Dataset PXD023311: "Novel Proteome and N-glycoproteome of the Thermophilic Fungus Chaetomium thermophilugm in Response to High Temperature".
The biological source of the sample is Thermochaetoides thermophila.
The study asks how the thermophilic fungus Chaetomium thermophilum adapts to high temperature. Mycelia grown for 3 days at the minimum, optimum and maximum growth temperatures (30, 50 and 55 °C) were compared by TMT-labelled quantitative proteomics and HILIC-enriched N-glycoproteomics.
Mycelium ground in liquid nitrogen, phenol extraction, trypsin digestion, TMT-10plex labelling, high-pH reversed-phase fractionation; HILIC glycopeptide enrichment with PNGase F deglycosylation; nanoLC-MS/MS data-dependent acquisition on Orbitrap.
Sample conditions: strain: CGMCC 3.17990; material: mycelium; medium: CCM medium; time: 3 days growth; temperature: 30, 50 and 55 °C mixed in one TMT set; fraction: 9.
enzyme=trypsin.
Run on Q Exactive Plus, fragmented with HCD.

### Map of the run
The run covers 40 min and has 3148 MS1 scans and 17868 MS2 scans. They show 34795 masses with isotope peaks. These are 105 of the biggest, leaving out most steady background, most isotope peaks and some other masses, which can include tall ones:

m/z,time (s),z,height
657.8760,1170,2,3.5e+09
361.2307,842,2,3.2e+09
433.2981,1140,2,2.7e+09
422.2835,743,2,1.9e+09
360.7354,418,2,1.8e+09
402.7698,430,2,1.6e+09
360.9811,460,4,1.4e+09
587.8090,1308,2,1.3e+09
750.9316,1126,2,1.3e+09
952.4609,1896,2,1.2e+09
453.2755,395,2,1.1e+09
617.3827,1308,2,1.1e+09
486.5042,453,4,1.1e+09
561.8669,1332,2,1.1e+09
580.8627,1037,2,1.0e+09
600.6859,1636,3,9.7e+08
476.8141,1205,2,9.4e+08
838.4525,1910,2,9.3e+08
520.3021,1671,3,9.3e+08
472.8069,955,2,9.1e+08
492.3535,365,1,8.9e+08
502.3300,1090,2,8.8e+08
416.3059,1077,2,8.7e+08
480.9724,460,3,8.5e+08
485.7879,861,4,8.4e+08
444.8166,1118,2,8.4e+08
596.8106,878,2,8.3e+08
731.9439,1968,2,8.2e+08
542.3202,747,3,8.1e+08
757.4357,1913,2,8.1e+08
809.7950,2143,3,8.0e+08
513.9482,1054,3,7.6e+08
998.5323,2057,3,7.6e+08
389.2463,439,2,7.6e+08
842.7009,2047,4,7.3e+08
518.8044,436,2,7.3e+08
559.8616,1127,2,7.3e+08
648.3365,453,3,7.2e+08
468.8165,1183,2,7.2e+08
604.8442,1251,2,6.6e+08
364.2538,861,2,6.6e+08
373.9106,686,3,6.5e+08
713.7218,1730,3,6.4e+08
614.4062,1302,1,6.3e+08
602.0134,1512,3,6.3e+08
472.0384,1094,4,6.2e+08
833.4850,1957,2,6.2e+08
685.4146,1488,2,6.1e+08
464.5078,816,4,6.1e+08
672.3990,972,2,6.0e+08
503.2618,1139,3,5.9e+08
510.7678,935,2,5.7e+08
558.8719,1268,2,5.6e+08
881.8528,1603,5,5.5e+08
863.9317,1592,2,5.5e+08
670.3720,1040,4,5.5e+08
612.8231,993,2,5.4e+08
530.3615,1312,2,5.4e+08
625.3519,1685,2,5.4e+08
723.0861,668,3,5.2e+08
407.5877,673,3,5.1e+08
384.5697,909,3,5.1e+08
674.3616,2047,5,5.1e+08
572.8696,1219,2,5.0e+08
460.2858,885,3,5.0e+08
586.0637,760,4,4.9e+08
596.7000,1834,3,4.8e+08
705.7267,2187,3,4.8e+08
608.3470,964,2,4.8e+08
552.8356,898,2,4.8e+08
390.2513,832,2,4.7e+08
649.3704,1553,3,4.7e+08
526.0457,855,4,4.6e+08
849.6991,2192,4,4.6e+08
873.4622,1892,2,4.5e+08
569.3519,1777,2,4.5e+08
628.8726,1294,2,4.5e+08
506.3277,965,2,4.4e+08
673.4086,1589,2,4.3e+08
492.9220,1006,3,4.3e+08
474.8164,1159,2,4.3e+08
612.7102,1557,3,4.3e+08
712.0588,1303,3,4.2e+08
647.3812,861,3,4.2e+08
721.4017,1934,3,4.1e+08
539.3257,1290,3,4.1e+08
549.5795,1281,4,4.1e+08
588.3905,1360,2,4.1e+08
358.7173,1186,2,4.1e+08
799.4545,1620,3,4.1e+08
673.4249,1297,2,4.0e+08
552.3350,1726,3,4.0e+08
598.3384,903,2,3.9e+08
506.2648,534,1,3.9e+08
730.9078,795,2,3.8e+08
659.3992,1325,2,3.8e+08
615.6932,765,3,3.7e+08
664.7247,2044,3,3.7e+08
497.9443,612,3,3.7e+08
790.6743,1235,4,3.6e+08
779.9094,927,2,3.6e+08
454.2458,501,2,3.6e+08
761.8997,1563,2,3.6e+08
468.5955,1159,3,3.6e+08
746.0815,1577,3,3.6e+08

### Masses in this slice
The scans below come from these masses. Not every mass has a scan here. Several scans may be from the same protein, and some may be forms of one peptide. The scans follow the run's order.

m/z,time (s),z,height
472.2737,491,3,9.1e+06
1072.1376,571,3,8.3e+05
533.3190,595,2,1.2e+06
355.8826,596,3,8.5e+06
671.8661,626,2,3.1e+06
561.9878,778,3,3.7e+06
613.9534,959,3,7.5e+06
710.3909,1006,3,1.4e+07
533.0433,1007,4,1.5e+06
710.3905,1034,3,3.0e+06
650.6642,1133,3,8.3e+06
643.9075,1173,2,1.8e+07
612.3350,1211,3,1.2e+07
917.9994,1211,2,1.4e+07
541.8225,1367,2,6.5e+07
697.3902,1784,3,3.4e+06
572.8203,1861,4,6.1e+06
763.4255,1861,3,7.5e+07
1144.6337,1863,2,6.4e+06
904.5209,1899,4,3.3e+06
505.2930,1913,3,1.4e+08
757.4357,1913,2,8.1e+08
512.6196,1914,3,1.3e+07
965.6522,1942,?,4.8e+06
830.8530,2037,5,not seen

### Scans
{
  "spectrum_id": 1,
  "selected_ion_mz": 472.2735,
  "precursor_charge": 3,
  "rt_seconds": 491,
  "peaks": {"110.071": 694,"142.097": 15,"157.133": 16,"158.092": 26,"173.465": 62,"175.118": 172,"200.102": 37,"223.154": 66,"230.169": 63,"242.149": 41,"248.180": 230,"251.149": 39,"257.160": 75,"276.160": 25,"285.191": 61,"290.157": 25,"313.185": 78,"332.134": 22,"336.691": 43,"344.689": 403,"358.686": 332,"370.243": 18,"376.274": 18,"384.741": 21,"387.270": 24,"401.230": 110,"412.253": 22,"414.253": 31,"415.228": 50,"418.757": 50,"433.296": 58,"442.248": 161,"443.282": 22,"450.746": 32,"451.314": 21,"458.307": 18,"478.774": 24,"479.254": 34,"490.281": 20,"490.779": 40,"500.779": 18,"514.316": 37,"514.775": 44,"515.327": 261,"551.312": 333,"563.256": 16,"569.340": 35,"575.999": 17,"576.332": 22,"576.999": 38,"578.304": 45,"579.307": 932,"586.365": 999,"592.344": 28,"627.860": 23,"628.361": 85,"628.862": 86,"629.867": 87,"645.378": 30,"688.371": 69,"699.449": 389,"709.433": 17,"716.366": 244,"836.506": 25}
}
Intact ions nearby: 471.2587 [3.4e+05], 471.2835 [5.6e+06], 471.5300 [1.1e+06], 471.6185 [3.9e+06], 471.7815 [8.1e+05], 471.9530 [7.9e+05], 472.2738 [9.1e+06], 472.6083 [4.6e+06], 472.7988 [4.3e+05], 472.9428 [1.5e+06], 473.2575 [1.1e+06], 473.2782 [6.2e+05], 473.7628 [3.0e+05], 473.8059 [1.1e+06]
Matched peaks: y(1)+ +R at 175.118, y(3)+ +IV at 387.270, y(4)+ +A at 458.307, y(5)+ +G at 515.327, y(6)+ +A at 586.365, y(7)+ +I at 699.449, y(8)+ +H at 836.506, y(8)++ at 418.757, b(2)+ +[TMT6plex]-Q[Ammonia-loss]T at 442.248, b(3)+ +H at 579.307, b(3)++ at 290.157, b(4)+ +H at 716.366, b(4)++ at 358.686, b(5)++ +I at 415.228, b(6)++ +A at 450.746, b(7)++ +G at 479.254, b(8)++ +A at 514.775, y(1)-NH3+ at 158.092, y(2)-NH3+ at 257.160, y(3)-NH3+ at 370.243, y(6)-NH3+ at 569.340, y(9)-NH3++ at 478.774, a(2)+ at 414.253, a(3)+ at 551.312, a(4)+ at 688.371, internal-AGA at 200.102, internal-HI-CO at 223.154, internal-IAG at 242.149, internal-HI at 251.149, internal-IAGA at 313.185, immonium H at 110.071, whole tag at 230.169
Likeliest peptide: [TMT6plex]-Q[Ammonia-loss]THHIAGAIVR [favoured]

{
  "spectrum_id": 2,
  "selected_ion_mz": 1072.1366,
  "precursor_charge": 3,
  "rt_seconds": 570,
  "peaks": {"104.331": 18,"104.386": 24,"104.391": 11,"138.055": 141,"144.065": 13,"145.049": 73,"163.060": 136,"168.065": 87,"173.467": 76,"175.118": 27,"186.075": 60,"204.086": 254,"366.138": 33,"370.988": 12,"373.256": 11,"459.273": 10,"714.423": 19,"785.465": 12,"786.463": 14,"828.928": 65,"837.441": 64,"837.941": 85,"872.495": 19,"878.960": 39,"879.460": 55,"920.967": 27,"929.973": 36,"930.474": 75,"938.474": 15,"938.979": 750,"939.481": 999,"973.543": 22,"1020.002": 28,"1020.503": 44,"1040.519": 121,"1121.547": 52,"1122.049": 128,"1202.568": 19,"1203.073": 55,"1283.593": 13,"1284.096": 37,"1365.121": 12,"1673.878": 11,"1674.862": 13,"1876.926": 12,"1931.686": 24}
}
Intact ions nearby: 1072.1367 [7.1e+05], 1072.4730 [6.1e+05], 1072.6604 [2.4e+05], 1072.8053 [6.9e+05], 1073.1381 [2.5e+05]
Matched peaks: y(1)+ +R at 175.118, y(3)+ +VV at 373.256, y(7)+ at 714.423, y(8)+ +A at 785.465, y(9)+ +S at 872.495, y(10)+ +T at 973.543, b(10)+ at 1202.568, HexNAc fragment at 138.055, HexNAc fragment at 144.065, HexNAc-2H2O at 168.065, HexNAc-H2O at 186.075, HexNAc at 204.086, HexHexNAc at 366.138, Y0++ at 837.441, Y1++ at 938.979, Y2++ at 1040.519, Y3++ at 1121.547, Y0+ at 1673.878, Y1+ at 1876.926, Y0++ isotope at 837.941, Y1++ isotope at 939.481, Y3++ isotope at 1122.049
Likeliest peptide: [TMT6plex]-NNN[Glycan:HexNAc2Hex7]ETSAGANVVVR [probable]

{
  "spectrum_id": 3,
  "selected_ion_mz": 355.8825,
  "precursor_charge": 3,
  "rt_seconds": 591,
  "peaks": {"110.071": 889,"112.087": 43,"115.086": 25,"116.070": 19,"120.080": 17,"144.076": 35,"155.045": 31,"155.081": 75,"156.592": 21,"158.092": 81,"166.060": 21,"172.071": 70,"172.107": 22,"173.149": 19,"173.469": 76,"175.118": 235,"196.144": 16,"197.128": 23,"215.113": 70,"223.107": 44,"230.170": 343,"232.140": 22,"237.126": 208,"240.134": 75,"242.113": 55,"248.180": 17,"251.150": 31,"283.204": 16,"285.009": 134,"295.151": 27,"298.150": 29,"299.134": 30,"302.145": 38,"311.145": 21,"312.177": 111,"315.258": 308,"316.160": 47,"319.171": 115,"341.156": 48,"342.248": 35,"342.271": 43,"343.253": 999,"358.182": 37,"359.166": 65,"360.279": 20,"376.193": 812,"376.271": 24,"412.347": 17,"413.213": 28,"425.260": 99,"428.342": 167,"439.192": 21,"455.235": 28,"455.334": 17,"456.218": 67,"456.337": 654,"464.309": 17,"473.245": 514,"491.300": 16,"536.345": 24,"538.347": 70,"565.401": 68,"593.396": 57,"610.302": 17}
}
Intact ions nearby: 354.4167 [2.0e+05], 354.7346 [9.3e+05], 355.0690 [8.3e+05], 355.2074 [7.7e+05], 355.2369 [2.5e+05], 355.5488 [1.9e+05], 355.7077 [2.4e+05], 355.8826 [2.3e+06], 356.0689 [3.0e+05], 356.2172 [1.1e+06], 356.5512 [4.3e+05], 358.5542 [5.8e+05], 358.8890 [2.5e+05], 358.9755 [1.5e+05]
Matched peaks: y(1)+ +R at 175.118, y(2)+ +G at 232.140, y(3)+ +S at 319.171, y(4)+ +G at 376.193, y(5)+ +P at 473.245, y(5)++ at 237.126, y(6)+ +H at 610.302, b(1)+ +[TMT6plex]-L at 343.253, b(2)+ +I at 456.337, b(3)+ +H at 593.396, y(1)-NH3+ at 158.092, y(2)-NH3+ at 215.113, y(3)-NH3+ at 302.145, y(4)-H2O+ at 358.182, y(4)-NH3+ at 359.166, y(5)-H2O+ at 455.235, y(5)-NH3+ at 456.218, a(1)+ at 315.258, a(2)+ at 428.342, a(3)+ at 565.401, internal-PG at 155.081, internal-PGS at 242.113, internal-IH at 251.150, internal-PGSG at 299.134, immonium H at 110.071, immonium R-NH3 at 112.087, whole tag at 230.170
Likeliest peptide: [TMT6plex]-LIHPGSGR [secure]

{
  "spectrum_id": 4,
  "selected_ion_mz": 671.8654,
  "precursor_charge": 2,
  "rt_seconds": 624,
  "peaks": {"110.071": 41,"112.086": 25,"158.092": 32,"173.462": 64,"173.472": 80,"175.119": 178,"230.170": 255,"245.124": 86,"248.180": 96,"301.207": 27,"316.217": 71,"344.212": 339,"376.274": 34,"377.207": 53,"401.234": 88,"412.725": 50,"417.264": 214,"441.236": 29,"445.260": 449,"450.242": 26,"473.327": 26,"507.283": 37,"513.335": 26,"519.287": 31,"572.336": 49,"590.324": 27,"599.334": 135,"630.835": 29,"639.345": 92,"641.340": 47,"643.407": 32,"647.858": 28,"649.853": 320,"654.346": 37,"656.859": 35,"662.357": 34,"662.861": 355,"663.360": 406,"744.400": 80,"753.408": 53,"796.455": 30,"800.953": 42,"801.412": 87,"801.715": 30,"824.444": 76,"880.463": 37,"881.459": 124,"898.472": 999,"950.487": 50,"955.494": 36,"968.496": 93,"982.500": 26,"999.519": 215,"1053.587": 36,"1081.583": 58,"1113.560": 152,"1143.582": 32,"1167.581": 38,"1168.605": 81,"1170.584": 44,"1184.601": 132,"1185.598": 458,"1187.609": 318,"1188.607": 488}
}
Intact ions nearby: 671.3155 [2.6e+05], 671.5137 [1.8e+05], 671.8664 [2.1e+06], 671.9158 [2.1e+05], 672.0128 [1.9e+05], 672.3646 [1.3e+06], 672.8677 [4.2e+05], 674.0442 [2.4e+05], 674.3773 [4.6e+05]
Matched peaks: y(1)+ +R at 175.119, y(5)+ at 519.287, y(6)+ +A at 590.324, y(8)+ +PG at 744.400, y(9)+ +G at 801.412, y(10)+ +P at 898.472, y(11)+ +T at 999.519, b(1)+ +[TMT6plex]-N at 344.212, b(2)+ +T at 445.260, b(4)+ +PG at 599.334, b(6)+ +PG at 753.408, b(7)+ +A at 824.444, b(8)+ +G at 881.459, b(9)+ +S at 968.496, b(10)+ +L at 1081.583, b(11)+ +S at 1168.605, y(1)-NH3+ at 158.092, y(2)-NH3+ at 245.124, y(10)-H2O+ at 880.463, y(11)-NH3+ at 982.500, b(9)-H2O+ at 950.487, a(1)+ at 316.217, a(2)+ at 417.264, a(10)+ at 1053.587, precursor-H2O++ at 662.861, immonium R-NH3 at 112.086, whole tag at 230.170, precursor-H2O++ isotope at 663.360
Likeliest peptide: [TMT6plex]-NTPGPGAGSLSR [secure]

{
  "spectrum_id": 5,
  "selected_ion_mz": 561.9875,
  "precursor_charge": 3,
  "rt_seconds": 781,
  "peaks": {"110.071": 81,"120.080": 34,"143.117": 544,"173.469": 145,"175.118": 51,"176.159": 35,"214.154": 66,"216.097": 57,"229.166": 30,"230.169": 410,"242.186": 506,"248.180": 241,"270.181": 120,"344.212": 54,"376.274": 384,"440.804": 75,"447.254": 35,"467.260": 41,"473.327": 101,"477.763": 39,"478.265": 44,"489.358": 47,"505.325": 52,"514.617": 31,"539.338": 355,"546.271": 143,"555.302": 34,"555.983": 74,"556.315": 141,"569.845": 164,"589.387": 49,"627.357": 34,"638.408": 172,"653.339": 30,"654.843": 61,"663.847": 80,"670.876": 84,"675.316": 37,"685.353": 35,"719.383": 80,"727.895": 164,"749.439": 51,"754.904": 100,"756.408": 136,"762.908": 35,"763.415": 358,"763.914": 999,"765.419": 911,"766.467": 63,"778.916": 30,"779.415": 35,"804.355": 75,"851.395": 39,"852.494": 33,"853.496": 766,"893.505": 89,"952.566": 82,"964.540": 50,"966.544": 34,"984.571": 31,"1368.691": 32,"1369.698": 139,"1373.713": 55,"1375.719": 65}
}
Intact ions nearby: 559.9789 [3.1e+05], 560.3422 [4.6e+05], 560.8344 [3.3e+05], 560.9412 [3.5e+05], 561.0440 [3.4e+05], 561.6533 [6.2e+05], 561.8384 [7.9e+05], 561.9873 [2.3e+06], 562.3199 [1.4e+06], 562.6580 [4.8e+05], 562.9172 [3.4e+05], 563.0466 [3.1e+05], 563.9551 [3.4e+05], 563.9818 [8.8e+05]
Matched peaks: y(1)+ +K[TMT6plex] at 376.274, y(3)++ +FK[TMT6plex] at 440.804, y(4)++ +E at 505.325, y(5)++ +E at 569.845, y(6)++ +D at 627.357, y(7)++ +S at 670.876, b(1)+ +[TMT6plex]-N at 344.212, b(3)+ +SD at 546.271, b(4)+ +E at 675.316, b(5)+ +E at 804.355, b(7)++ +FK[TMT6plex] at 654.843, precursor-H2O+++ at 555.983, precursor-NH3+++ at 556.315, immonium F at 120.080, whole tag at 230.169
Likeliest peptide: [TMT6plex]-NSDEEFK[TMT6plex]K[TMT6plex] [secure]

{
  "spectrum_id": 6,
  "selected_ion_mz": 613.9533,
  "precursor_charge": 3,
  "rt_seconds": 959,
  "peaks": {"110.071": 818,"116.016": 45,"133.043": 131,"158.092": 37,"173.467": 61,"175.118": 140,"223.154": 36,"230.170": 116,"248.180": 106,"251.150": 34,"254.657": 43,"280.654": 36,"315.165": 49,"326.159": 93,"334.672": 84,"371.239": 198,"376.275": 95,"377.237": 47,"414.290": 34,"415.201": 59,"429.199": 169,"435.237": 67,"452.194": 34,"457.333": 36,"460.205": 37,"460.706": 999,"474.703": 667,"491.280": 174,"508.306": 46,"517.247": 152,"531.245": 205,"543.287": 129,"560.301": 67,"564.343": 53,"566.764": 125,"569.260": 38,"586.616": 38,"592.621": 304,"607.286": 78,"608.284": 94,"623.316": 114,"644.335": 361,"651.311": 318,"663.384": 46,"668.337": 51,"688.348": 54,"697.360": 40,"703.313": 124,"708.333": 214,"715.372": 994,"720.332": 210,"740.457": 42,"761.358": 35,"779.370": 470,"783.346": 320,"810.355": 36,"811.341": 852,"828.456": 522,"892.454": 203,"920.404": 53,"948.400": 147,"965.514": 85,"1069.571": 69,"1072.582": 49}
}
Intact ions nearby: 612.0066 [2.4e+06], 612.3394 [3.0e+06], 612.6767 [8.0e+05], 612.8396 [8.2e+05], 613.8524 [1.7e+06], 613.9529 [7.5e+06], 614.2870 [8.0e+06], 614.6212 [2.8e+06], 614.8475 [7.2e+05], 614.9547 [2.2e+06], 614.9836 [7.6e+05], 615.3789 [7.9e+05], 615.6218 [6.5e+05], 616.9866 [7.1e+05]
Matched peaks: y(1)+ +R at 175.118, y(3)+ +M[Oxidation]L at 435.237, y(5)+ +GD at 607.286, y(6)+ +T at 708.333, y(7)+ +A at 779.370, y(8)+ +L at 892.454, b(1)+ +[TMT6plex]-F at 377.237, b(2)+ +N at 491.280, b(3)+ +C[Carbamidomethyl] at 651.311, b(4)+ +C[Carbamidomethyl] at 811.341, b(5)+ +H at 948.400, b(5)++ at 474.703, b(6)++ +L at 531.245, b(7)++ +A at 566.764, b(10)++ +TGD at 703.313, y(1)-NH3+ at 158.092, y(3)-CH4SO+ at 371.239, y(5)-CH4SO+ at 543.287, y(6)-CH4SO+ at 644.335, y(7)-CH4SO+ at 715.372, y(7)-H2O+ at 761.358, y(8)-CH4SO+ at 828.456, y(9)-CH4SO+ at 965.514, a(3)+ at 623.316, a(4)+ at 783.346, a(5)+ at 920.404, precursor-CH4SO+++ at 592.621, precursor-NH3+++ at 608.284, internal-HL-CO at 223.154, internal-HL at 251.150, immonium H at 110.071, immonium C(cam) at 133.043, whole tag at 230.170
Likeliest peptide: [TMT6plex]-FNC[Carbamidomethyl]C[Carbamidomethyl]HLATGDM[Oxidation]LR [secure]

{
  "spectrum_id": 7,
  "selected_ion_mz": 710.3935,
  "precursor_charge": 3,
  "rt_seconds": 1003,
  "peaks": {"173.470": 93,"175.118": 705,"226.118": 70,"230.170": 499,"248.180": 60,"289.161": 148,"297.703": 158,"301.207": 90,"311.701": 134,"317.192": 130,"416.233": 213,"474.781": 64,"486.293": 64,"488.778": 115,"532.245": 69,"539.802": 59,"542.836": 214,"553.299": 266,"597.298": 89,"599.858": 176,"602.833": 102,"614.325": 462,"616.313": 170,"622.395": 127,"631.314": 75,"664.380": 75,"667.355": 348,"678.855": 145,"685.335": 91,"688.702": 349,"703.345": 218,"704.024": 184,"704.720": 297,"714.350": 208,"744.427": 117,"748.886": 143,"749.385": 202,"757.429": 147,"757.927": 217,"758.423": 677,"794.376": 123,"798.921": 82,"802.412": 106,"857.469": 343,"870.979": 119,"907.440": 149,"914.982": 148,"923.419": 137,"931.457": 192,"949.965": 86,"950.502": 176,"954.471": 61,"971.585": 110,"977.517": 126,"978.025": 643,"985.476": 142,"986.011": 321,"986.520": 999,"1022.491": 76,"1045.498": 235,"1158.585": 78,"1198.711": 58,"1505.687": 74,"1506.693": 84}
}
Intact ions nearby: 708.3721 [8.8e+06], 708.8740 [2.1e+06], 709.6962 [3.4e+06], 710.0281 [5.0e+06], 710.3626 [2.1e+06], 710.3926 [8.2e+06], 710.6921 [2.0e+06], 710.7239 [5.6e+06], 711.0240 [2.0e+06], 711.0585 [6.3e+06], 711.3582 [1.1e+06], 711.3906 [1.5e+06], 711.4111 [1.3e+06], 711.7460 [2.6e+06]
Matched peaks: y(1)+ +R at 175.118, y(5)+ at 614.325, y(6)+ +K[TMT6plex] at 971.585, y(6)++ at 486.293, y(7)++ +I at 542.836, y(8)+ +N at 1198.711, y(8)++ at 599.858, y(9)++ +E at 664.380, y(11)++ +SV at 757.429, y(13)++ +AE at 857.469, y(14)++ +N[Deamidated] at 914.982, b(1)+ +[TMT6plex]-A at 301.207, b(2)+ +N[Deamidated] at 416.233, b(4)+ +AE at 616.313, b(5)+ +S at 703.345, b(6)+ +V at 802.412, b(7)+ +E at 931.457, b(8)+ +N at 1045.498, b(9)+ +I at 1158.585, b(10)++ +K[TMT6plex] at 758.423, b(12)++ +PQ at 870.979, b(14)++ +VD at 978.025, y(5)-NH3+ at 597.298, b(5)-H2O+ at 685.335, precursor-NH3+++ at 704.720, internal-PQ at 226.118, whole tag at 230.170, y(11)++ isotope at 757.927
Likeliest peptide: [TMT6plex]-AN[Deamidated]AESVENIK[TMT6plex]PQVDR [secure]

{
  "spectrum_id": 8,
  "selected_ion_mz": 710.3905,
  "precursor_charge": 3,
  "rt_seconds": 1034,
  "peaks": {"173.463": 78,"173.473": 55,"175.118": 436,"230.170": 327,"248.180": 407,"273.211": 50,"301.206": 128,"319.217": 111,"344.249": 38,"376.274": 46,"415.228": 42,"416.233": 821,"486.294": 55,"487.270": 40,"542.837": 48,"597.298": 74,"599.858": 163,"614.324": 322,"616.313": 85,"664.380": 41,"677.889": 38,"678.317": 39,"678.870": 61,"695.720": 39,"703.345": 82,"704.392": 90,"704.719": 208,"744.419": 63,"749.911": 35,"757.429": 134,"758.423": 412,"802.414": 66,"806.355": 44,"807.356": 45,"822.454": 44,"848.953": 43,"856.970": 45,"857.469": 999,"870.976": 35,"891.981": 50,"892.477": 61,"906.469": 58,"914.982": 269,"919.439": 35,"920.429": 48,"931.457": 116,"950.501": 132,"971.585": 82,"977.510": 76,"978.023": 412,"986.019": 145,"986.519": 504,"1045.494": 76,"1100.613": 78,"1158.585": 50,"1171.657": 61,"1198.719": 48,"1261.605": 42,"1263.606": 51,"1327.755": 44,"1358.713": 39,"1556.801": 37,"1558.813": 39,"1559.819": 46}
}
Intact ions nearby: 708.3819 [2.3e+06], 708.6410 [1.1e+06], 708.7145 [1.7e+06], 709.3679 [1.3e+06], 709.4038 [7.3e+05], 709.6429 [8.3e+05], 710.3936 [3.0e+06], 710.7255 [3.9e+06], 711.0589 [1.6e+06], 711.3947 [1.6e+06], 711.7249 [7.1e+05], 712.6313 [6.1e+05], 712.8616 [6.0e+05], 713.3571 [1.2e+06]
The same precursor as scan 7. Shared peaks include that scan's y(6)++, y(7)++, y(8)+, y(8)++, y(9)++, y(11)++, y(13)++ and y(14)++.
Matched peaks: y(1)+ +R at 175.118, y(5)+ at 614.324, y(6)+ +K[TMT6plex] at 971.585, y(6)++ at 486.294, y(7)++ +I at 542.837, y(8)+ +N at 1198.719, y(8)++ at 599.858, y(9)+ +E at 1327.755, y(9)++ at 664.380, y(11)++ +SV at 757.429, y(13)++ +AE at 857.469, y(14)++ +N[Deamidated] at 914.982, b(1)+ +[TMT6plex]-A at 301.206, b(2)+ +N[Deamidated] at 416.233, b(3)+ +A at 487.270, b(4)+ +E at 616.313, b(5)+ +S at 703.345, b(6)+ +V at 802.414, b(7)+ +E at 931.457, b(8)+ +N at 1045.494, b(9)+ +I at 1158.585, b(10)++ +K[TMT6plex] at 758.423, b(12)++ +PQ at 870.976, b(14)++ +VD at 978.023, y(5)-NH3+ at 597.298, y(13)-NH3++ at 848.953, y(14)-NH3++ at 906.469, b(10)-NH3++ at 749.911, a(1)+ at 273.211, precursor-H2O+++ at 704.392, precursor-NH3+++ at 704.719, whole tag at 230.170
Likeliest peptide: [TMT6plex]-AN[Deamidated]AESVENIK[TMT6plex]PQVDR [secure]

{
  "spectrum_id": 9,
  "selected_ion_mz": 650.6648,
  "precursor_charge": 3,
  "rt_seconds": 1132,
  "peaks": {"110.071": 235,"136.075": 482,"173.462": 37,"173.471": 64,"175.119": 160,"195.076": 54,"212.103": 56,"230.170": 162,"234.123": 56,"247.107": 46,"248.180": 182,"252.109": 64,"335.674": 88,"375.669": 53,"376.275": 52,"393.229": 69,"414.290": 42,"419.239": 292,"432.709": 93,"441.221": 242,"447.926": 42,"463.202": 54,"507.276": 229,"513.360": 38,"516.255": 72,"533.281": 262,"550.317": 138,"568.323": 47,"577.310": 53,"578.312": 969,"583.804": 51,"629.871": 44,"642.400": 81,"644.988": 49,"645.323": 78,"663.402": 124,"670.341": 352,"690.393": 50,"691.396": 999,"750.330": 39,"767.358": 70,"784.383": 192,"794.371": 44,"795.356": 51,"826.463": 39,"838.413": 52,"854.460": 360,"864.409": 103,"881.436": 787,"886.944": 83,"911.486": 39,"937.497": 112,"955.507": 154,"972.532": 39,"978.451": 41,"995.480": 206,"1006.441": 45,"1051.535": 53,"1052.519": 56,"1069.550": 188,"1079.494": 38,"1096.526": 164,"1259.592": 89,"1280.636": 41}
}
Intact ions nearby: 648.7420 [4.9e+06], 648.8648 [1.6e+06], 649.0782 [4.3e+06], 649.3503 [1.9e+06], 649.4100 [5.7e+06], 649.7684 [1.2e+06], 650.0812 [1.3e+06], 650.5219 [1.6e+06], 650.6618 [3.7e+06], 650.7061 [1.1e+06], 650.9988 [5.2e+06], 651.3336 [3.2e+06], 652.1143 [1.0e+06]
Matched peaks: y(1)+ +R at 175.119, y(3)+ +PF at 419.239, y(4)+ +N at 533.281, y(5)+ +H at 670.341, y(5)++ at 335.674, y(6)+ +N at 784.383, y(7)+ +P at 881.436, y(7)++ at 441.221, y(8)+ +N at 995.480, y(9)+ +T at 1096.526, y(10)+ +Y at 1259.592, b(1)+ +[TMT6plex]-Y at 393.229, b(2)+ +N at 507.276, b(3)+ +A at 578.312, b(4)+ +I at 691.396, b(5)+ +Y at 854.460, b(6)+ +T at 955.507, b(7)+ +N at 1069.550, b(9)+ +PN at 1280.636, y(4)-NH3+ at 516.255, y(6)-NH3+ at 767.358, y(7)-NH3+ at 864.409, y(7)-NH3++ at 432.709, y(8)-NH3+ at 978.451, y(9)-NH3+ at 1079.494, b(6)-H2O+ at 937.497, b(7)-H2O+ at 1051.535, b(7)-NH3+ at 1052.519, a(3)+ at 550.317, a(4)+ at 663.402, a(5)+ at 826.463, precursor-NH3+++ at 644.988, internal-NP at 212.103, internal-NH at 252.109, internal-NPNH at 463.202, immonium H at 110.071, immonium Y at 136.075, whole tag at 230.170, precursor-NH3+++ isotope at 645.323
Likeliest peptide: [TMT6plex]-YNAIYTNPNHNPFR [secure]

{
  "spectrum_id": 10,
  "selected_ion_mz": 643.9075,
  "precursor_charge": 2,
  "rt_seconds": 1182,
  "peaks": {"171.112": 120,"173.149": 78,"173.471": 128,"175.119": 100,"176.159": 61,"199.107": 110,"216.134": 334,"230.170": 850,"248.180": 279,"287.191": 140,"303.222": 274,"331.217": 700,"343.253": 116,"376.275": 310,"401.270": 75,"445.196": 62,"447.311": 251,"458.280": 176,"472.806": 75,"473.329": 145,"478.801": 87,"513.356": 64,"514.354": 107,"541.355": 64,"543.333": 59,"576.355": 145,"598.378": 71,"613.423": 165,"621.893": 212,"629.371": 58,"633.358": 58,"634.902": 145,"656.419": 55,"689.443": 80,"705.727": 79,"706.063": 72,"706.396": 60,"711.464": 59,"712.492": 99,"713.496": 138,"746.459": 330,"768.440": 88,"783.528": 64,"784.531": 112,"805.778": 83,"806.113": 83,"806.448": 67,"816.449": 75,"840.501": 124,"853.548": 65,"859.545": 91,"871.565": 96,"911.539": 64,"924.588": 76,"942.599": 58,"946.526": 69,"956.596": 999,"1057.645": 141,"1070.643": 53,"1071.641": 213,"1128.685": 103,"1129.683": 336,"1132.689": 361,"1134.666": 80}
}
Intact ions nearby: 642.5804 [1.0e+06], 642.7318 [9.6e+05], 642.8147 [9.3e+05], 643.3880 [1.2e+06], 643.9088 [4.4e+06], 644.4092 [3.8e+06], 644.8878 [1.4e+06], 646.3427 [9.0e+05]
Matched peaks: y(1)+ +K[TMT6plex] at 376.275, y(2)+ +A at 447.311, y(3)+ +E at 576.355, y(4)+ +L at 689.443, y(5)+ +G at 746.459, y(6)+ +L at 859.545, y(7)+ +P at 956.596, y(7)++ at 478.801, b(1)+ +[TMT6plex]-T at 331.217, b(3)+ +PL at 541.355, b(4)+ +G at 598.378, b(5)+ +L at 711.464, b(6)+ +E at 840.501, b(7)+ +A at 911.539, a(1)+ at 303.222, a(3)+ at 513.356, precursor-H2O++ at 634.902, whole tag at 230.170
Likeliest peptide: [TMT6plex]-TPLGLEAK[TMT6plex] [secure]

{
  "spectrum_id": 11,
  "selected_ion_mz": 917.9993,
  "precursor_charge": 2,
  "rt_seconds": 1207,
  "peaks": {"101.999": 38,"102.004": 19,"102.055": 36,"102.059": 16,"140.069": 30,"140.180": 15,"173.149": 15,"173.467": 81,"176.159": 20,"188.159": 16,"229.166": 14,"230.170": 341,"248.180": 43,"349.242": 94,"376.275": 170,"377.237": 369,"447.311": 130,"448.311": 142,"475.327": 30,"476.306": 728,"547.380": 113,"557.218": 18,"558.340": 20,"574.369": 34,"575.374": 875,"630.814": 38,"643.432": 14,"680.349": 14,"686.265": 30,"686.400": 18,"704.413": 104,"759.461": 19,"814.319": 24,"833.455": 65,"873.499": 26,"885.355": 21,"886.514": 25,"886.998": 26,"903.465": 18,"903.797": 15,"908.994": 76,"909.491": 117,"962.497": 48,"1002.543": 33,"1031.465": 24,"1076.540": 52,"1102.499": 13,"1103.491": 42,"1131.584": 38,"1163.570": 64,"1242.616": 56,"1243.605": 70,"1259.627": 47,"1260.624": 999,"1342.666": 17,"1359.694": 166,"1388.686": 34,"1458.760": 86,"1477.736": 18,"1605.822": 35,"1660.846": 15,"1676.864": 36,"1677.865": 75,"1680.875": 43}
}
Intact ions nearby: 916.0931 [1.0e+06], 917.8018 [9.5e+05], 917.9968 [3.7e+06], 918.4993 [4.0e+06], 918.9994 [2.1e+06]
Matched peaks: y(1)+ +K[TMT6plex] at 376.275, y(2)+ +A at 447.311, y(4)+ +EQ at 704.413, y(5)+ +E at 833.455, y(6)+ +E at 962.497, y(7)+ +N at 1076.540, y(8)+ +S at 1163.570, y(9)++ +P at 630.814, y(10)+ +V at 1359.694, y(10)++ at 680.349, y(11)+ +V at 1458.760, b(1)+ +[TMT6plex]-F at 377.237, b(2)+ +V at 476.306, b(3)+ +V at 575.374, b(5)+ +PS at 759.461, b(6)+ +N at 873.499, b(7)+ +E at 1002.543, b(8)+ +E at 1131.584, b(9)+ +E at 1260.624, b(10)+ +Q at 1388.686, y(3)-NH3+ at 558.340, y(4)-H2O+ at 686.400, y(10)-NH3+ at 1342.666, b(9)-H2O+ at 1242.616, b(9)-NH3+ at 1243.605, a(1)+ at 349.242, a(2)+ at 448.311, a(3)+ at 547.380, precursor-H2O++ at 908.994, precursor-NH3++ at 909.491, internal-PSNEE at 557.218, internal-PSNEEE at 686.265, immonium E at 102.055, whole tag at 230.170
Likeliest peptide: [TMT6plex]-FVVPSNEEEQAK[TMT6plex] [secure]

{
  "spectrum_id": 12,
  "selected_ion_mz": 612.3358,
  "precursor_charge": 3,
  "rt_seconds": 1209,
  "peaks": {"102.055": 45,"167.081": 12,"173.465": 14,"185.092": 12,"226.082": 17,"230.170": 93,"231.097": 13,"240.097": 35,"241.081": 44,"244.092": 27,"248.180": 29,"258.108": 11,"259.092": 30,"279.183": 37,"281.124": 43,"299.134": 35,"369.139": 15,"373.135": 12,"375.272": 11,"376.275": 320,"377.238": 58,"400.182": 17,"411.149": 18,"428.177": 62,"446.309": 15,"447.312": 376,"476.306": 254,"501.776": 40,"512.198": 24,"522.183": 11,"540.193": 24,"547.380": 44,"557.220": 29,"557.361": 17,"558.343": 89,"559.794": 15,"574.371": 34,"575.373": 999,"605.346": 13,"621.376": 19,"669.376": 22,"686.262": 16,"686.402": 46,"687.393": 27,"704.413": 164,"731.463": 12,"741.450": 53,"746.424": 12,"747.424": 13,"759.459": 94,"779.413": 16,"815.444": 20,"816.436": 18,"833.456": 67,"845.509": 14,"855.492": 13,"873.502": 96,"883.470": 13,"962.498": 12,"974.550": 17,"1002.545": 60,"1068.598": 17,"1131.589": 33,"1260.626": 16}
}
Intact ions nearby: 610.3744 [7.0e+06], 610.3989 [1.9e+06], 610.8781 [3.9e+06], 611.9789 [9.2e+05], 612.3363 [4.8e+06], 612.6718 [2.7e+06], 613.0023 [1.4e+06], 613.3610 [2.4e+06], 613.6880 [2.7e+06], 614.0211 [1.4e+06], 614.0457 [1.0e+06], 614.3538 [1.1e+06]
Same neutral mass as scan 11, in a different charge state and at about the same time. Recurring here: that scan's b(7)+, b(8)+, b(9)+, y(1)+, y(2)+, y(4)+, y(5)+ and y(6)+.
Matched peaks: y(1)+ +K[TMT6plex] at 376.275, y(2)+ +A at 447.312, y(4)+ +EQ at 704.413, y(5)+ +E at 833.456, y(6)+ +E at 962.498, b(1)+ +[TMT6plex]-F at 377.238, b(2)+ +V at 476.306, b(3)+ +V at 575.373, b(5)+ +PS at 759.459, b(6)+ +N at 873.502, b(7)+ +E at 1002.545, b(8)+ +E at 1131.589, b(9)+ +E at 1260.626, y(3)-NH3+ at 558.343, y(4)-H2O+ at 686.402, y(4)-NH3+ at 687.393, y(5)-H2O+ at 815.444, y(5)-NH3+ at 816.436, b(3)-H2O+ at 557.361, b(5)-H2O+ at 741.450, b(6)-H2O+ at 855.492, a(3)+ at 547.380, a(5)+ at 731.463, a(6)+ at 845.509, a(7)+ at 974.550, internal-PS-H2O at 167.081, internal-PS at 185.092, internal-NE-H2O at 226.082, internal-EE-CO at 231.097, internal-EQ-H2O at 240.097, internal-EE-H2O at 241.081, internal-NE at 244.092, internal-EQ at 258.108, internal-EE at 259.092, internal-PSN-H2O at 281.124, internal-PSN at 299.134, internal-NEE at 373.135, internal-PSNE at 428.177, internal-PSNEE at 557.220, internal-PSNEEE at 686.262, immonium E at 102.055, whole tag at 230.170
Likeliest peptide: [TMT6plex]-FVVPSNEEEQAK[TMT6plex] [secure]

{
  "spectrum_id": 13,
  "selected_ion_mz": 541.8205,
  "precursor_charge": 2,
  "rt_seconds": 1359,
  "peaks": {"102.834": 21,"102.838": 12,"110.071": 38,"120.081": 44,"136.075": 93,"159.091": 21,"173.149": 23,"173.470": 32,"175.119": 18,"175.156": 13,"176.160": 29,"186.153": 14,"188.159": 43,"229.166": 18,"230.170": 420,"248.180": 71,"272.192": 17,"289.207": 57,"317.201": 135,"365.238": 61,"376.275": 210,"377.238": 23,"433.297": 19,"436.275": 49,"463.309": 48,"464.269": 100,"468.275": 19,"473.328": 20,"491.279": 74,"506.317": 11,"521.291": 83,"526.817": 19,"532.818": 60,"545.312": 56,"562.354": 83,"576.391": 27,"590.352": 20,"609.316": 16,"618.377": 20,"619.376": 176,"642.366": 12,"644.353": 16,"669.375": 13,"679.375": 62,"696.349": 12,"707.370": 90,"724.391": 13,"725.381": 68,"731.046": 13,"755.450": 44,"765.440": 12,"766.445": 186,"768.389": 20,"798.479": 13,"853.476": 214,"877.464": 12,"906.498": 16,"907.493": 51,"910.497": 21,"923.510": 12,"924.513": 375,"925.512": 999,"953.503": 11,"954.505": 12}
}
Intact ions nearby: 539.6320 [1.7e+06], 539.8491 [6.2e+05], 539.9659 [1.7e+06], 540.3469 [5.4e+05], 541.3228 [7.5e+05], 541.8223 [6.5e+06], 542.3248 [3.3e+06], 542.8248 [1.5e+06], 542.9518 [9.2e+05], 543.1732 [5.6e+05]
Matched peaks: no ion series assigned
Likeliest peptide: no reliable match

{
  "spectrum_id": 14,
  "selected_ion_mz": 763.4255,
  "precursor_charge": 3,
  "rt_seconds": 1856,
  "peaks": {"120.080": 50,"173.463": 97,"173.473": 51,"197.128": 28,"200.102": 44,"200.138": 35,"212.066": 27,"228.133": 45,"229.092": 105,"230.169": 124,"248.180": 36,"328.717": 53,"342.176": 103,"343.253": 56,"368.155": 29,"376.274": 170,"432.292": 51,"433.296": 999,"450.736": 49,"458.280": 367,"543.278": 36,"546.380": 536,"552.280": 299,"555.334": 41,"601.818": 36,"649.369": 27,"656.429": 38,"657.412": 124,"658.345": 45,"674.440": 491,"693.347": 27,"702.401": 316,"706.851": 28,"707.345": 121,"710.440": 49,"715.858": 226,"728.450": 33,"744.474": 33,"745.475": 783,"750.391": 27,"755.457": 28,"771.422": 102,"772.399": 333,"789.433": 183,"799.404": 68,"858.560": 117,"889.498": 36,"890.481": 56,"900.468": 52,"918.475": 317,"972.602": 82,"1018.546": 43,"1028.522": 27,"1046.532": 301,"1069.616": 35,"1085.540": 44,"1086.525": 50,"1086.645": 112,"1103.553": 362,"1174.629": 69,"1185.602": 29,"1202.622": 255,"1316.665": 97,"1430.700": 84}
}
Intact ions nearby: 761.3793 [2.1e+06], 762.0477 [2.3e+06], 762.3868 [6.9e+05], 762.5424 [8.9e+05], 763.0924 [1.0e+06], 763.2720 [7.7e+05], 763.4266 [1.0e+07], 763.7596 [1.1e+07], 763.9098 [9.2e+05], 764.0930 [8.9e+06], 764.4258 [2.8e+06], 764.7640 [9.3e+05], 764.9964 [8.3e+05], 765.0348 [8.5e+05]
Matched peaks: y(1)+ +K[TMT6plex] at 376.274, y(2)+ +G at 433.296, y(3)+ +L at 546.380, y(4)+ +Q at 674.440, y(5)+ +A at 745.475, y(6)+ +L at 858.560, y(7)+ +N at 972.602, y(8)+ +N at 1086.645, b(1)+ +[TMT6plex]-I at 343.253, b(2)+ +D at 458.280, b(3)+ +P at 555.334, b(4)+ +F at 702.401, b(5)+ +S at 789.433, b(6)+ +E at 918.475, b(7)+ +Q at 1046.532, b(8)+ +G at 1103.553, b(9)+ +V at 1202.622, b(10)+ +N at 1316.665, b(11)+ +N at 1430.700, y(4)-H2O+ at 656.429, y(4)-NH3+ at 657.412, y(5)-NH3+ at 728.450, y(8)-NH3+ at 1069.616, b(5)-H2O+ at 771.422, b(6)-H2O+ at 900.468, b(7)-H2O+ at 1028.522, b(8)-H2O+ at 1085.540, b(8)-NH3+ at 1086.525, b(9)-NH3+ at 1185.602, a(6)+ at 890.481, a(9)+ at 1174.629, internal-AQ at 200.102, internal-NL-CO at 200.138, internal-NL at 228.133, internal-NN at 229.092, internal-NNL at 342.176, immonium F at 120.080, whole tag at 230.169
Likeliest peptide: [TMT6plex]-IDPFSEQGVNNLAQLGK[TMT6plex] [secure]

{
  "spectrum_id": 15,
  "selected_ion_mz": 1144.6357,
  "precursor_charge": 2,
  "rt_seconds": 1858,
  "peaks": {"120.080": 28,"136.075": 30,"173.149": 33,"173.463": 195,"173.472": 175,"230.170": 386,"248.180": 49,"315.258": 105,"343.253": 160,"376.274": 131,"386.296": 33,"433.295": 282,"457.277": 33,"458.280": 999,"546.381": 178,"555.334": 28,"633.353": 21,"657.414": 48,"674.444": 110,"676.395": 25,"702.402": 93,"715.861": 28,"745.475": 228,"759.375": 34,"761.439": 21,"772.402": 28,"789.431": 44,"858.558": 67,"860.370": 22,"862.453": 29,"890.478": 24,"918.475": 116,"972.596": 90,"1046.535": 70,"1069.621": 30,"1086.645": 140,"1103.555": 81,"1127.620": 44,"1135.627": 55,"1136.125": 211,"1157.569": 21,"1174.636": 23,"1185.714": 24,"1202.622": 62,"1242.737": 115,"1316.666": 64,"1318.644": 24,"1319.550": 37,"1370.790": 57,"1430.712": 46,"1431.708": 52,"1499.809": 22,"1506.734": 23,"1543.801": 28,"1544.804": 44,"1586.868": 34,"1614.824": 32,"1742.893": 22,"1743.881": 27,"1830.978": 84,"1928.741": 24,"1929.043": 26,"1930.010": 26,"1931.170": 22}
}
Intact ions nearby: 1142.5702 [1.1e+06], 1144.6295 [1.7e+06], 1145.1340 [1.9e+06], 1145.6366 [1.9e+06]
The same neutral mass as scan 14, at another charge and at about the same time. Shared peaks include scan 14's y(1)+, y(2)+, y(3)+, y(4)+, y(5)+, y(6)+, y(7)+ and y(8)+.
Matched peaks: y(1)+ +K[TMT6plex] at 376.274, y(2)+ +G at 433.295, y(3)+ +L at 546.381, y(4)+ +Q at 674.444, y(5)+ +A at 745.475, y(6)+ +L at 858.558, y(7)+ +N at 972.596, y(8)+ +N at 1086.645, y(9)+ +V at 1185.714, y(10)+ +G at 1242.737, y(11)+ +Q at 1370.790, y(13)+ +SE at 1586.868, y(15)+ +PF at 1830.978, b(1)+ +[TMT6plex]-I at 343.253, b(2)+ +D at 458.280, b(3)+ +P at 555.334, b(4)+ +F at 702.402, b(5)+ +S at 789.431, b(6)+ +E at 918.475, b(7)+ +Q at 1046.535, b(8)+ +G at 1103.555, b(9)+ +V at 1202.622, b(10)+ +N at 1316.666, b(11)+ +N at 1430.712, b(12)+ +L at 1543.801, b(13)+ +A at 1614.824, b(14)+ +Q at 1742.893, y(4)-NH3+ at 657.414, y(8)-NH3+ at 1069.621, a(1)+ at 315.258, a(5)+ at 761.439, a(6)+ at 890.478, a(9)+ at 1174.636, precursor-H2O++ at 1135.627, precursor-NH3++ at 1136.125, immonium F at 120.080, whole tag at 230.170, b(11)+ isotope at 1431.708, b(12)+ isotope at 1544.804
Likeliest peptide: [TMT6plex]-IDPFSEQGVNNLAQLGK[TMT6plex] [secure]

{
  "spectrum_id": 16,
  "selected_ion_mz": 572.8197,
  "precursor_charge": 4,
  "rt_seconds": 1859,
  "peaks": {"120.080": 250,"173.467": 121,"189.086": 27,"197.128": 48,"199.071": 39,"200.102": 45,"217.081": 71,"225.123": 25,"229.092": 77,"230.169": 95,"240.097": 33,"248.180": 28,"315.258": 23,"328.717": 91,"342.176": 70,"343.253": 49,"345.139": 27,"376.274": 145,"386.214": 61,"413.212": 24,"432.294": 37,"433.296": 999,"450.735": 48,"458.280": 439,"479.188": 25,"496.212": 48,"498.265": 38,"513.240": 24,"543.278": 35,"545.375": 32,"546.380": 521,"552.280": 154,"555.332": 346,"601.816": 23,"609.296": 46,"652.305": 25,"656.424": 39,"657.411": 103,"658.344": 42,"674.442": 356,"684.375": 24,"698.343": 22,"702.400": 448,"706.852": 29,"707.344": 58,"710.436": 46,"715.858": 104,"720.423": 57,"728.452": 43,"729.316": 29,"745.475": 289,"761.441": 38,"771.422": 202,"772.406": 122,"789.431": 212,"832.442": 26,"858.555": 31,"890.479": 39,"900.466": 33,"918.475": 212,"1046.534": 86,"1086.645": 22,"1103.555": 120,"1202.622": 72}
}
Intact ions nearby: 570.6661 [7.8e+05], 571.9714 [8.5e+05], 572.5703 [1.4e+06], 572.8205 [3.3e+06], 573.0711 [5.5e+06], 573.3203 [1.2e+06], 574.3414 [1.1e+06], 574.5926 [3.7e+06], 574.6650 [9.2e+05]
The same neutral mass as scan 14, in a different charge state and at about the same time. Recurring here: scan 14's b(9)+, y(1)+, y(2)+, y(3)+, y(4)+, y(5)+, y(6)+ and y(8)+.
Matched peaks: y(1)+ +K[TMT6plex] at 376.274, y(2)+ +G at 433.296, y(3)+ +L at 546.380, y(4)+ +Q at 674.442, y(5)+ +A at 745.475, y(6)+ +L at 858.555, y(8)+ +NN at 1086.645, b(1)+ +[TMT6plex]-I at 343.253, b(2)+ +D at 458.280, b(3)+ +P at 555.332, b(4)+ +F at 702.400, b(5)+ +S at 789.431, b(6)+ +E at 918.475, b(7)+ +Q at 1046.534, b(8)+ +G at 1103.555, b(9)+ +V at 1202.622, y(4)-H2O+ at 656.424, y(4)-NH3+ at 657.411, y(5)-NH3+ at 728.452, b(5)-H2O+ at 771.422, b(6)-H2O+ at 900.466, a(1)+ at 315.258, a(5)+ at 761.441, a(6)+ at 890.479, internal-SE-CO at 189.086, internal-SE-H2O at 199.071, internal-AQ at 200.102, internal-SE at 217.081, internal-NN at 229.092, internal-NNL at 342.176, internal-SEQ at 345.139, internal-NNLA at 413.212, immonium F at 120.080, whole tag at 230.169
Likeliest peptide: [TMT6plex]-IDPFSEQGVNNLAQLGK[TMT6plex] [secure]

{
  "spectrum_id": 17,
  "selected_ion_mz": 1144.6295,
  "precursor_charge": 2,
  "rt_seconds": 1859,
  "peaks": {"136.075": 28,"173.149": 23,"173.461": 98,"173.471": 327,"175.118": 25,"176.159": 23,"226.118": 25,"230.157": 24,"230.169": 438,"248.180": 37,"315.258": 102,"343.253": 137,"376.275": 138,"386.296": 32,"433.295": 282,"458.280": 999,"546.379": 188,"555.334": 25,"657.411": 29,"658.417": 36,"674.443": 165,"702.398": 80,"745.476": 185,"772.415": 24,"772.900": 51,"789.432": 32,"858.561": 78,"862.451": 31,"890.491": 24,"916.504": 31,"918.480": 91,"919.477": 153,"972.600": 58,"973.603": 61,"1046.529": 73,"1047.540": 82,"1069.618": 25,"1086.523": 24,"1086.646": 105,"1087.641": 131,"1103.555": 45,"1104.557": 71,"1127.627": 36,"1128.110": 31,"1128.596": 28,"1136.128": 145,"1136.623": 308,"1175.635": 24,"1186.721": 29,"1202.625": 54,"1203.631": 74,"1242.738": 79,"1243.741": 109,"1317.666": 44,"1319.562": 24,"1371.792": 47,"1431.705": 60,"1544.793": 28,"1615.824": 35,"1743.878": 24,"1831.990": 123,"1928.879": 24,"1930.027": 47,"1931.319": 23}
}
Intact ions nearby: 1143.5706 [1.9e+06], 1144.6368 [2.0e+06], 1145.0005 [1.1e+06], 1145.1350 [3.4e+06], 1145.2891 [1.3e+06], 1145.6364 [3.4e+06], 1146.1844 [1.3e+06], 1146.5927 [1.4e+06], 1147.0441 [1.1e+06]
The same neutral mass as scan 16, in a different charge state and at about the same time. Recurring here: that scan's b(9)+, y(1)+, y(2)+, y(3)+, y(4)+, y(5)+, y(6)+ and y(8)+.
Matched peaks: y(1)+ +K[TMT6plex] at 376.275, y(2)+ +G at 433.295, y(3)+ +L at 546.379, y(4)+ +Q at 674.443, y(5)+ +A at 745.476, y(6)+ +L at 858.561, y(7)+ +N at 972.600, y(8)+ +N at 1086.646, y(10)+ +GV at 1242.738, b(1)+ +[TMT6plex]-I at 343.253, b(2)+ +D at 458.280, b(3)+ +P at 555.334, b(4)+ +F at 702.398, b(5)+ +S at 789.432, b(6)+ +E at 918.480, b(7)+ +Q at 1046.529, b(8)+ +G at 1103.555, b(9)+ +V at 1202.625, y(4)-NH3+ at 657.411, y(8)-NH3+ at 1069.618, b(8)-NH3+ at 1086.523, a(1)+ at 315.258, precursor-NH3++ at 1136.128, whole tag at 230.169, y(7)+ isotope at 973.603, b(7)+ isotope at 1047.540, y(8)+ isotope at 1087.641, precursor-NH3++ isotope at 1136.623, b(9)+ isotope at 1203.631, y(10)+ isotope at 1243.741
Likeliest peptide: [TMT6plex]-IDPFSEQGVNNLAQLGK[TMT6plex] [secure]

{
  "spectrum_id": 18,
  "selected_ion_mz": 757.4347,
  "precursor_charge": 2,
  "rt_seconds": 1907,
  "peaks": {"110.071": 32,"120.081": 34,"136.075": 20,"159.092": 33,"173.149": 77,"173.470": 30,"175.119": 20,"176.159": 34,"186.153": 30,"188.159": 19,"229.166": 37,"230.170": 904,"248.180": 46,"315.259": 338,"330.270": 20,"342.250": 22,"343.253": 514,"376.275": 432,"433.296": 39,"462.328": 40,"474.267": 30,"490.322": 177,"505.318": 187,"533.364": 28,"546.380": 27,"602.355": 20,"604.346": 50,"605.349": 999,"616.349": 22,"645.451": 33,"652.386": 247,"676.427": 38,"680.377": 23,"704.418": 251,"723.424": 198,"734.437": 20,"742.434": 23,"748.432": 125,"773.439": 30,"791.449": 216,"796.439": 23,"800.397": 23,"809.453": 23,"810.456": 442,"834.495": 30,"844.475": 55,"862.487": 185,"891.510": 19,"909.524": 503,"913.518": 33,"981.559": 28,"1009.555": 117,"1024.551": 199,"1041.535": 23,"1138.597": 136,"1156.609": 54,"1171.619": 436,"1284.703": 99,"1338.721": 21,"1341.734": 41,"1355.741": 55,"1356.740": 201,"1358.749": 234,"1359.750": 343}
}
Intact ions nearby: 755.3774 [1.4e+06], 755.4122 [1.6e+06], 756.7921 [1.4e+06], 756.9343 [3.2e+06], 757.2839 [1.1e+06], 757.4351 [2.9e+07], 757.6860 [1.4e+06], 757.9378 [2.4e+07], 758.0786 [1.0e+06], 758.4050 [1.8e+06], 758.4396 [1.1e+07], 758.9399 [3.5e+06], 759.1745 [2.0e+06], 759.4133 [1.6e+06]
Matched peaks: y(1)+ +K[TMT6plex] at 376.275, y(2)+ +E at 505.318, y(3)+ +F at 652.386, y(4)+ +A at 723.424, y(5)+ +S at 810.456, y(6)+ +V at 909.524, y(7)+ +D at 1024.551, y(8)+ +F at 1171.619, b(1)+ +[TMT6plex]-I at 343.253, b(2)+ +F at 490.322, b(3)+ +D at 605.349, b(4)+ +V at 704.418, b(5)+ +S at 791.449, b(6)+ +A at 862.487, b(7)+ +F at 1009.555, b(8)+ +E at 1138.597, y(6)-H2O+ at 891.510, b(5)-H2O+ at 773.439, b(6)-H2O+ at 844.475, a(1)+ at 315.259, a(2)+ at 462.328, a(4)+ at 676.427, a(6)+ at 834.495, a(7)+ at 981.559, precursor-H2O++ at 748.432, immonium F at 120.081, whole tag at 230.170
Likeliest peptide: [TMT6plex]-IFDVSAFEK[TMT6plex] [secure]

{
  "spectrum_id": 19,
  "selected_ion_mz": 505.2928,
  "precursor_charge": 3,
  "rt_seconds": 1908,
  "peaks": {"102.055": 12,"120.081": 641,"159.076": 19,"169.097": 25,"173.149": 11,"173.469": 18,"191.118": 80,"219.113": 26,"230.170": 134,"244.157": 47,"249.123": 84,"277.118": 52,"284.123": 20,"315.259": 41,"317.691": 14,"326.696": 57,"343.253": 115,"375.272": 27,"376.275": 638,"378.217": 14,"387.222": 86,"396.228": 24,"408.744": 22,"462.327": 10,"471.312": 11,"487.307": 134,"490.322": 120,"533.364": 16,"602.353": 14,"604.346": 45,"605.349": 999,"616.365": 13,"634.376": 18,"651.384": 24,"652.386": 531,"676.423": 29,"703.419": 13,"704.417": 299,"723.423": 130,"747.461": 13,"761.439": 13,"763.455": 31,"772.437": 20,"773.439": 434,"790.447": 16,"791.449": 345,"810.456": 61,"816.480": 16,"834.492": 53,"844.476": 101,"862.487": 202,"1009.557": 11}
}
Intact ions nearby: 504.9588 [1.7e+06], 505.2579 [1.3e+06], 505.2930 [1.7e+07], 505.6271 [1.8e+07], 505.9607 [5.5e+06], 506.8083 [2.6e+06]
The same neutral mass as scan 18, in a different charge state and at about the same time. Shared peaks include that scan's b(4)+, b(5)+, b(6)+, b(7)+, y(1)+, y(3)+, y(4)+ and y(5)+.
Matched peaks: y(1)+ +K[TMT6plex] at 376.275, y(3)+ +FE at 652.386, y(3)++ at 326.696, y(4)+ +A at 723.423, y(5)+ +S at 810.456, b(1)+ +[TMT6plex]-I at 343.253, b(2)+ +F at 490.322, b(3)+ +D at 605.349, b(4)+ +V at 704.417, b(5)+ +S at 791.449, b(6)+ +A at 862.487, b(7)+ +F at 1009.557, y(2)-H2O+ at 487.307, y(2)-H2O++ at 244.157, y(3)-H2O+ at 634.376, y(3)-H2O++ at 317.691, b(5)-H2O+ at 773.439, b(6)-H2O+ at 844.476, a(1)+ at 315.259, a(2)+ at 462.327, a(4)+ at 676.423, a(5)+ at 763.455, a(6)+ at 834.492, internal-SA at 159.076, internal-AF-CO at 191.118, internal-AF at 219.113, internal-FE-CO at 249.123, internal-FE at 277.118, immonium E at 102.055, immonium F at 120.081, whole tag at 230.170
Likeliest peptide: [TMT6plex]-IFDVSAFEK[TMT6plex] [secure]

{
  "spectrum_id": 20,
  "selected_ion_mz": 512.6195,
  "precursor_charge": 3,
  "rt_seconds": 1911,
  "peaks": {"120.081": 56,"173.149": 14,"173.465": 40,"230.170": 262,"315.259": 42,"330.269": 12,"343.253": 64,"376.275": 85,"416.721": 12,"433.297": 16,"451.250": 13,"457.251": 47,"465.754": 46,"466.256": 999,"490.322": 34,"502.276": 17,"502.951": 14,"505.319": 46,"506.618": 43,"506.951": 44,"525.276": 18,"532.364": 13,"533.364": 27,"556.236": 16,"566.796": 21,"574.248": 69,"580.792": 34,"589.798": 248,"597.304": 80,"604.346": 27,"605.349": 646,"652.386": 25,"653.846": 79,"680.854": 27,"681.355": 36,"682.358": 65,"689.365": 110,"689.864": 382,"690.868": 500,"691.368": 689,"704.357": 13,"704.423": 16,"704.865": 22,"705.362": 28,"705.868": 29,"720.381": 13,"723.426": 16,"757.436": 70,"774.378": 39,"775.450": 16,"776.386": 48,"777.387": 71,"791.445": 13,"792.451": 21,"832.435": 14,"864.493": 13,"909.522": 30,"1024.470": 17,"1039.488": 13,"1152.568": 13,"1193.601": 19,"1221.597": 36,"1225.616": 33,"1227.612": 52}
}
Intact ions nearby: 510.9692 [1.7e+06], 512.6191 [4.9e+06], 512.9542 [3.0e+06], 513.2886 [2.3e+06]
Matched peaks: no ion series assigned
Likeliest peptide: not identified

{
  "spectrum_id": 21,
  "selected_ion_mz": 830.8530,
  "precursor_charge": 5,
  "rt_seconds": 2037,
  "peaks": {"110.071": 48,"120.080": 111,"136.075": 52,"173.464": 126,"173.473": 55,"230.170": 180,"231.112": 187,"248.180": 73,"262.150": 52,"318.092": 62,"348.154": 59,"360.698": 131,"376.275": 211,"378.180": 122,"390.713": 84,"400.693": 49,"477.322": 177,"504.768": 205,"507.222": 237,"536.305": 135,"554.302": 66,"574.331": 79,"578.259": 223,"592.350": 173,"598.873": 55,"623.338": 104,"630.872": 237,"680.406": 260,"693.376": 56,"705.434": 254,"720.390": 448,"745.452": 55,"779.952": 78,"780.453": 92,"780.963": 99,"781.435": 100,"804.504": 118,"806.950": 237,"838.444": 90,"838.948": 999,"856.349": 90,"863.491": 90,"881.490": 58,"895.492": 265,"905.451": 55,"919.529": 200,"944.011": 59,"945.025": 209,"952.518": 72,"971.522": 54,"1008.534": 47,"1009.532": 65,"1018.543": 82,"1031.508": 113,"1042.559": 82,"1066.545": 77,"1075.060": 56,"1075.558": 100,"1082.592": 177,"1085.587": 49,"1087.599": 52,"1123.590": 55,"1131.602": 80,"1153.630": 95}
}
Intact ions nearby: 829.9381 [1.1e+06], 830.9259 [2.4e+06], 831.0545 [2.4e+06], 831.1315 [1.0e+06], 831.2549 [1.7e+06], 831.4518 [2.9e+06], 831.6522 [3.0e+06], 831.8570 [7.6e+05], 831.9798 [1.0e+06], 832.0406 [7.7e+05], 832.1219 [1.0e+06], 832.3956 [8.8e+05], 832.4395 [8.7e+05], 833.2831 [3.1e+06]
Matched peaks: y(1)+ +K[TMT6plex] at 376.275, y(2)+ +C[Carbamidomethyl] at 536.305, y(3)+ +S at 623.338, y(4)+ +P at 720.390, y(4)++ at 360.698, y(12)++ at 952.518, y(14)++ +NM at 1075.060, y(15)++ +I at 1131.602, y(12)-NH3++ at 944.011, y(13)-NH3++ at 1009.532, y(14)-NH3++ at 1066.545, whole tag at 230.170, y(14)++ isotope at 1075.558
Likeliest peptide: [TMT6plex]-K[TMT6plex]IMDAGGLVSDEIVINMIK[TMT6plex]EELNNNPSC[Carbamidomethyl]K[TMT6plex] with an M+2 precursor [uncertain] or [TMT6plex]-K[TMT6plex]IMDAGGLVSDEIVINMIK[TMT6plex]EELNNN[Deamidated]PSC[Carbamidomethyl]K[TMT6plex] with an M+1 precursor [outside chance] or [TMT6plex]-K[TMT6plex]IMDAGGLVSDEIVIN[Deamidated]MIK[TMT6plex]EELNNNPSC[Carbamidomethyl]K[TMT6plex] with an M+1 precursor [outside chance]
Deamidation and a 13C precursor both add about 1 Da.

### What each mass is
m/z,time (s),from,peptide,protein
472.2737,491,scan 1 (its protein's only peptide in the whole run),[TMT6plex]-Q[Ammonia-loss]THHIAGAIVR (uncertain),"argininosuccinate lyase (G0S9W9), if the peptide is right (rests on one peptide)"
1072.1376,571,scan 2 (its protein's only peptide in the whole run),[TMT6plex]-NNN[Glycan:HexNAc2Hex7]ETSAGANVVVR,Disintegrin and metalloproteinase domain-containing protein B (G0RZW0) (rests on one peptide)
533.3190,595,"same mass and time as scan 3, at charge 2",[TMT6plex]-LIHPGSGR,ADK1
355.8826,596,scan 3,[TMT6plex]-LIHPGSGR,ADK1
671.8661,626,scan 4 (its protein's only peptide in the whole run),[TMT6plex]-NTPGPGAGSLSR,Putative sequence-specific DNA binding protein (G0S194) (rests on one peptide)
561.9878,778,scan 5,[TMT6plex]-NSDEEFK[TMT6plex]K[TMT6plex],Adenosylhomocysteinase (G0S4M7)
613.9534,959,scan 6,[TMT6plex]-FNC[Carbamidomethyl]C[Carbamidomethyl]HLATGDM[Oxidation]LR,ADK1
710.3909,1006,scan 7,[TMT6plex]-AN[Deamidated]AESVENIK[TMT6plex]PQVDR,Adenosylhomocysteinase (G0S4M7)
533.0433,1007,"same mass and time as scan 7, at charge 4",[TMT6plex]-AN[Deamidated]AESVENIK[TMT6plex]PQVDR,Adenosylhomocysteinase (G0S4M7)
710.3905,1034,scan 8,[TMT6plex]-AN[Deamidated]AESVENIK[TMT6plex]PQVDR,Adenosylhomocysteinase (G0S4M7)
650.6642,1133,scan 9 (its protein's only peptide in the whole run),[TMT6plex]-YNAIYTNPNHNPFR,RRM domain-containing protein (G0S1C9) (rests on one peptide)
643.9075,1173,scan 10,[TMT6plex]-TPLGLEAK[TMT6plex],ADK1
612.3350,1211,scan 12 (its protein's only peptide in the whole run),[TMT6plex]-FVVPSNEEEQAK[TMT6plex],Calcofluor white hypersensitive protein (G0S388) (rests on one peptide)
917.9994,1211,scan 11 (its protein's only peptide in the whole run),[TMT6plex]-FVVPSNEEEQAK[TMT6plex],Calcofluor white hypersensitive protein (G0S388) (rests on one peptide)
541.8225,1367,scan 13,not assigned,-
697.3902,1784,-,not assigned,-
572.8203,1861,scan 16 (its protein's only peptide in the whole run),[TMT6plex]-IDPFSEQGVNNLAQLGK[TMT6plex],Coatomer subunit zeta (G0SCG5) (rests on one peptide)
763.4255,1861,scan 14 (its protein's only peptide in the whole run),[TMT6plex]-IDPFSEQGVNNLAQLGK[TMT6plex],Coatomer subunit zeta (G0SCG5) (rests on one peptide)
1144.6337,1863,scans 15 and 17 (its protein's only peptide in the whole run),[TMT6plex]-IDPFSEQGVNNLAQLGK[TMT6plex],Coatomer subunit zeta (G0SCG5) (rests on one peptide)
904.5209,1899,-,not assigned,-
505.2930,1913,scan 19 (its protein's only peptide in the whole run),[TMT6plex]-IFDVSAFEK[TMT6plex],60S ribosomal protein L22-like protein (G0SDS8) (rests on one peptide)
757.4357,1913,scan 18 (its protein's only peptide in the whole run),[TMT6plex]-IFDVSAFEK[TMT6plex],60S ribosomal protein L22-like protein (G0SDS8) (rests on one peptide)
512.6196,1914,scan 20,not assigned,-
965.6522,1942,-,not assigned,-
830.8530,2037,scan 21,[TMT6plex]-K[TMT6plex]IMDAGGLVSDEIVINMIK[TMT6plex]EELNNNPSC[Carbamidomethyl]K[TMT6plex] with an M+2 precursor (uncertain),"ADK1, if the peptide is right"

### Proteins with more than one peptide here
- Scans 3, 6 and 10: 3 peptides of Adenylate kinase (ADK1, G0RY15, Chaetomium thermophilum). These scans cover residues 67-79, 86-93 and 172-179 of its 274 residues. Scan 21 may belong here too.
- Scans 5, 7 and 8: 2 peptides of Adenosylhomocysteinase (CTHT_0031560, G0S4M7, Chaetomium thermophilum). These scans cover residues 316-330 and 378-385 of its 449 residues.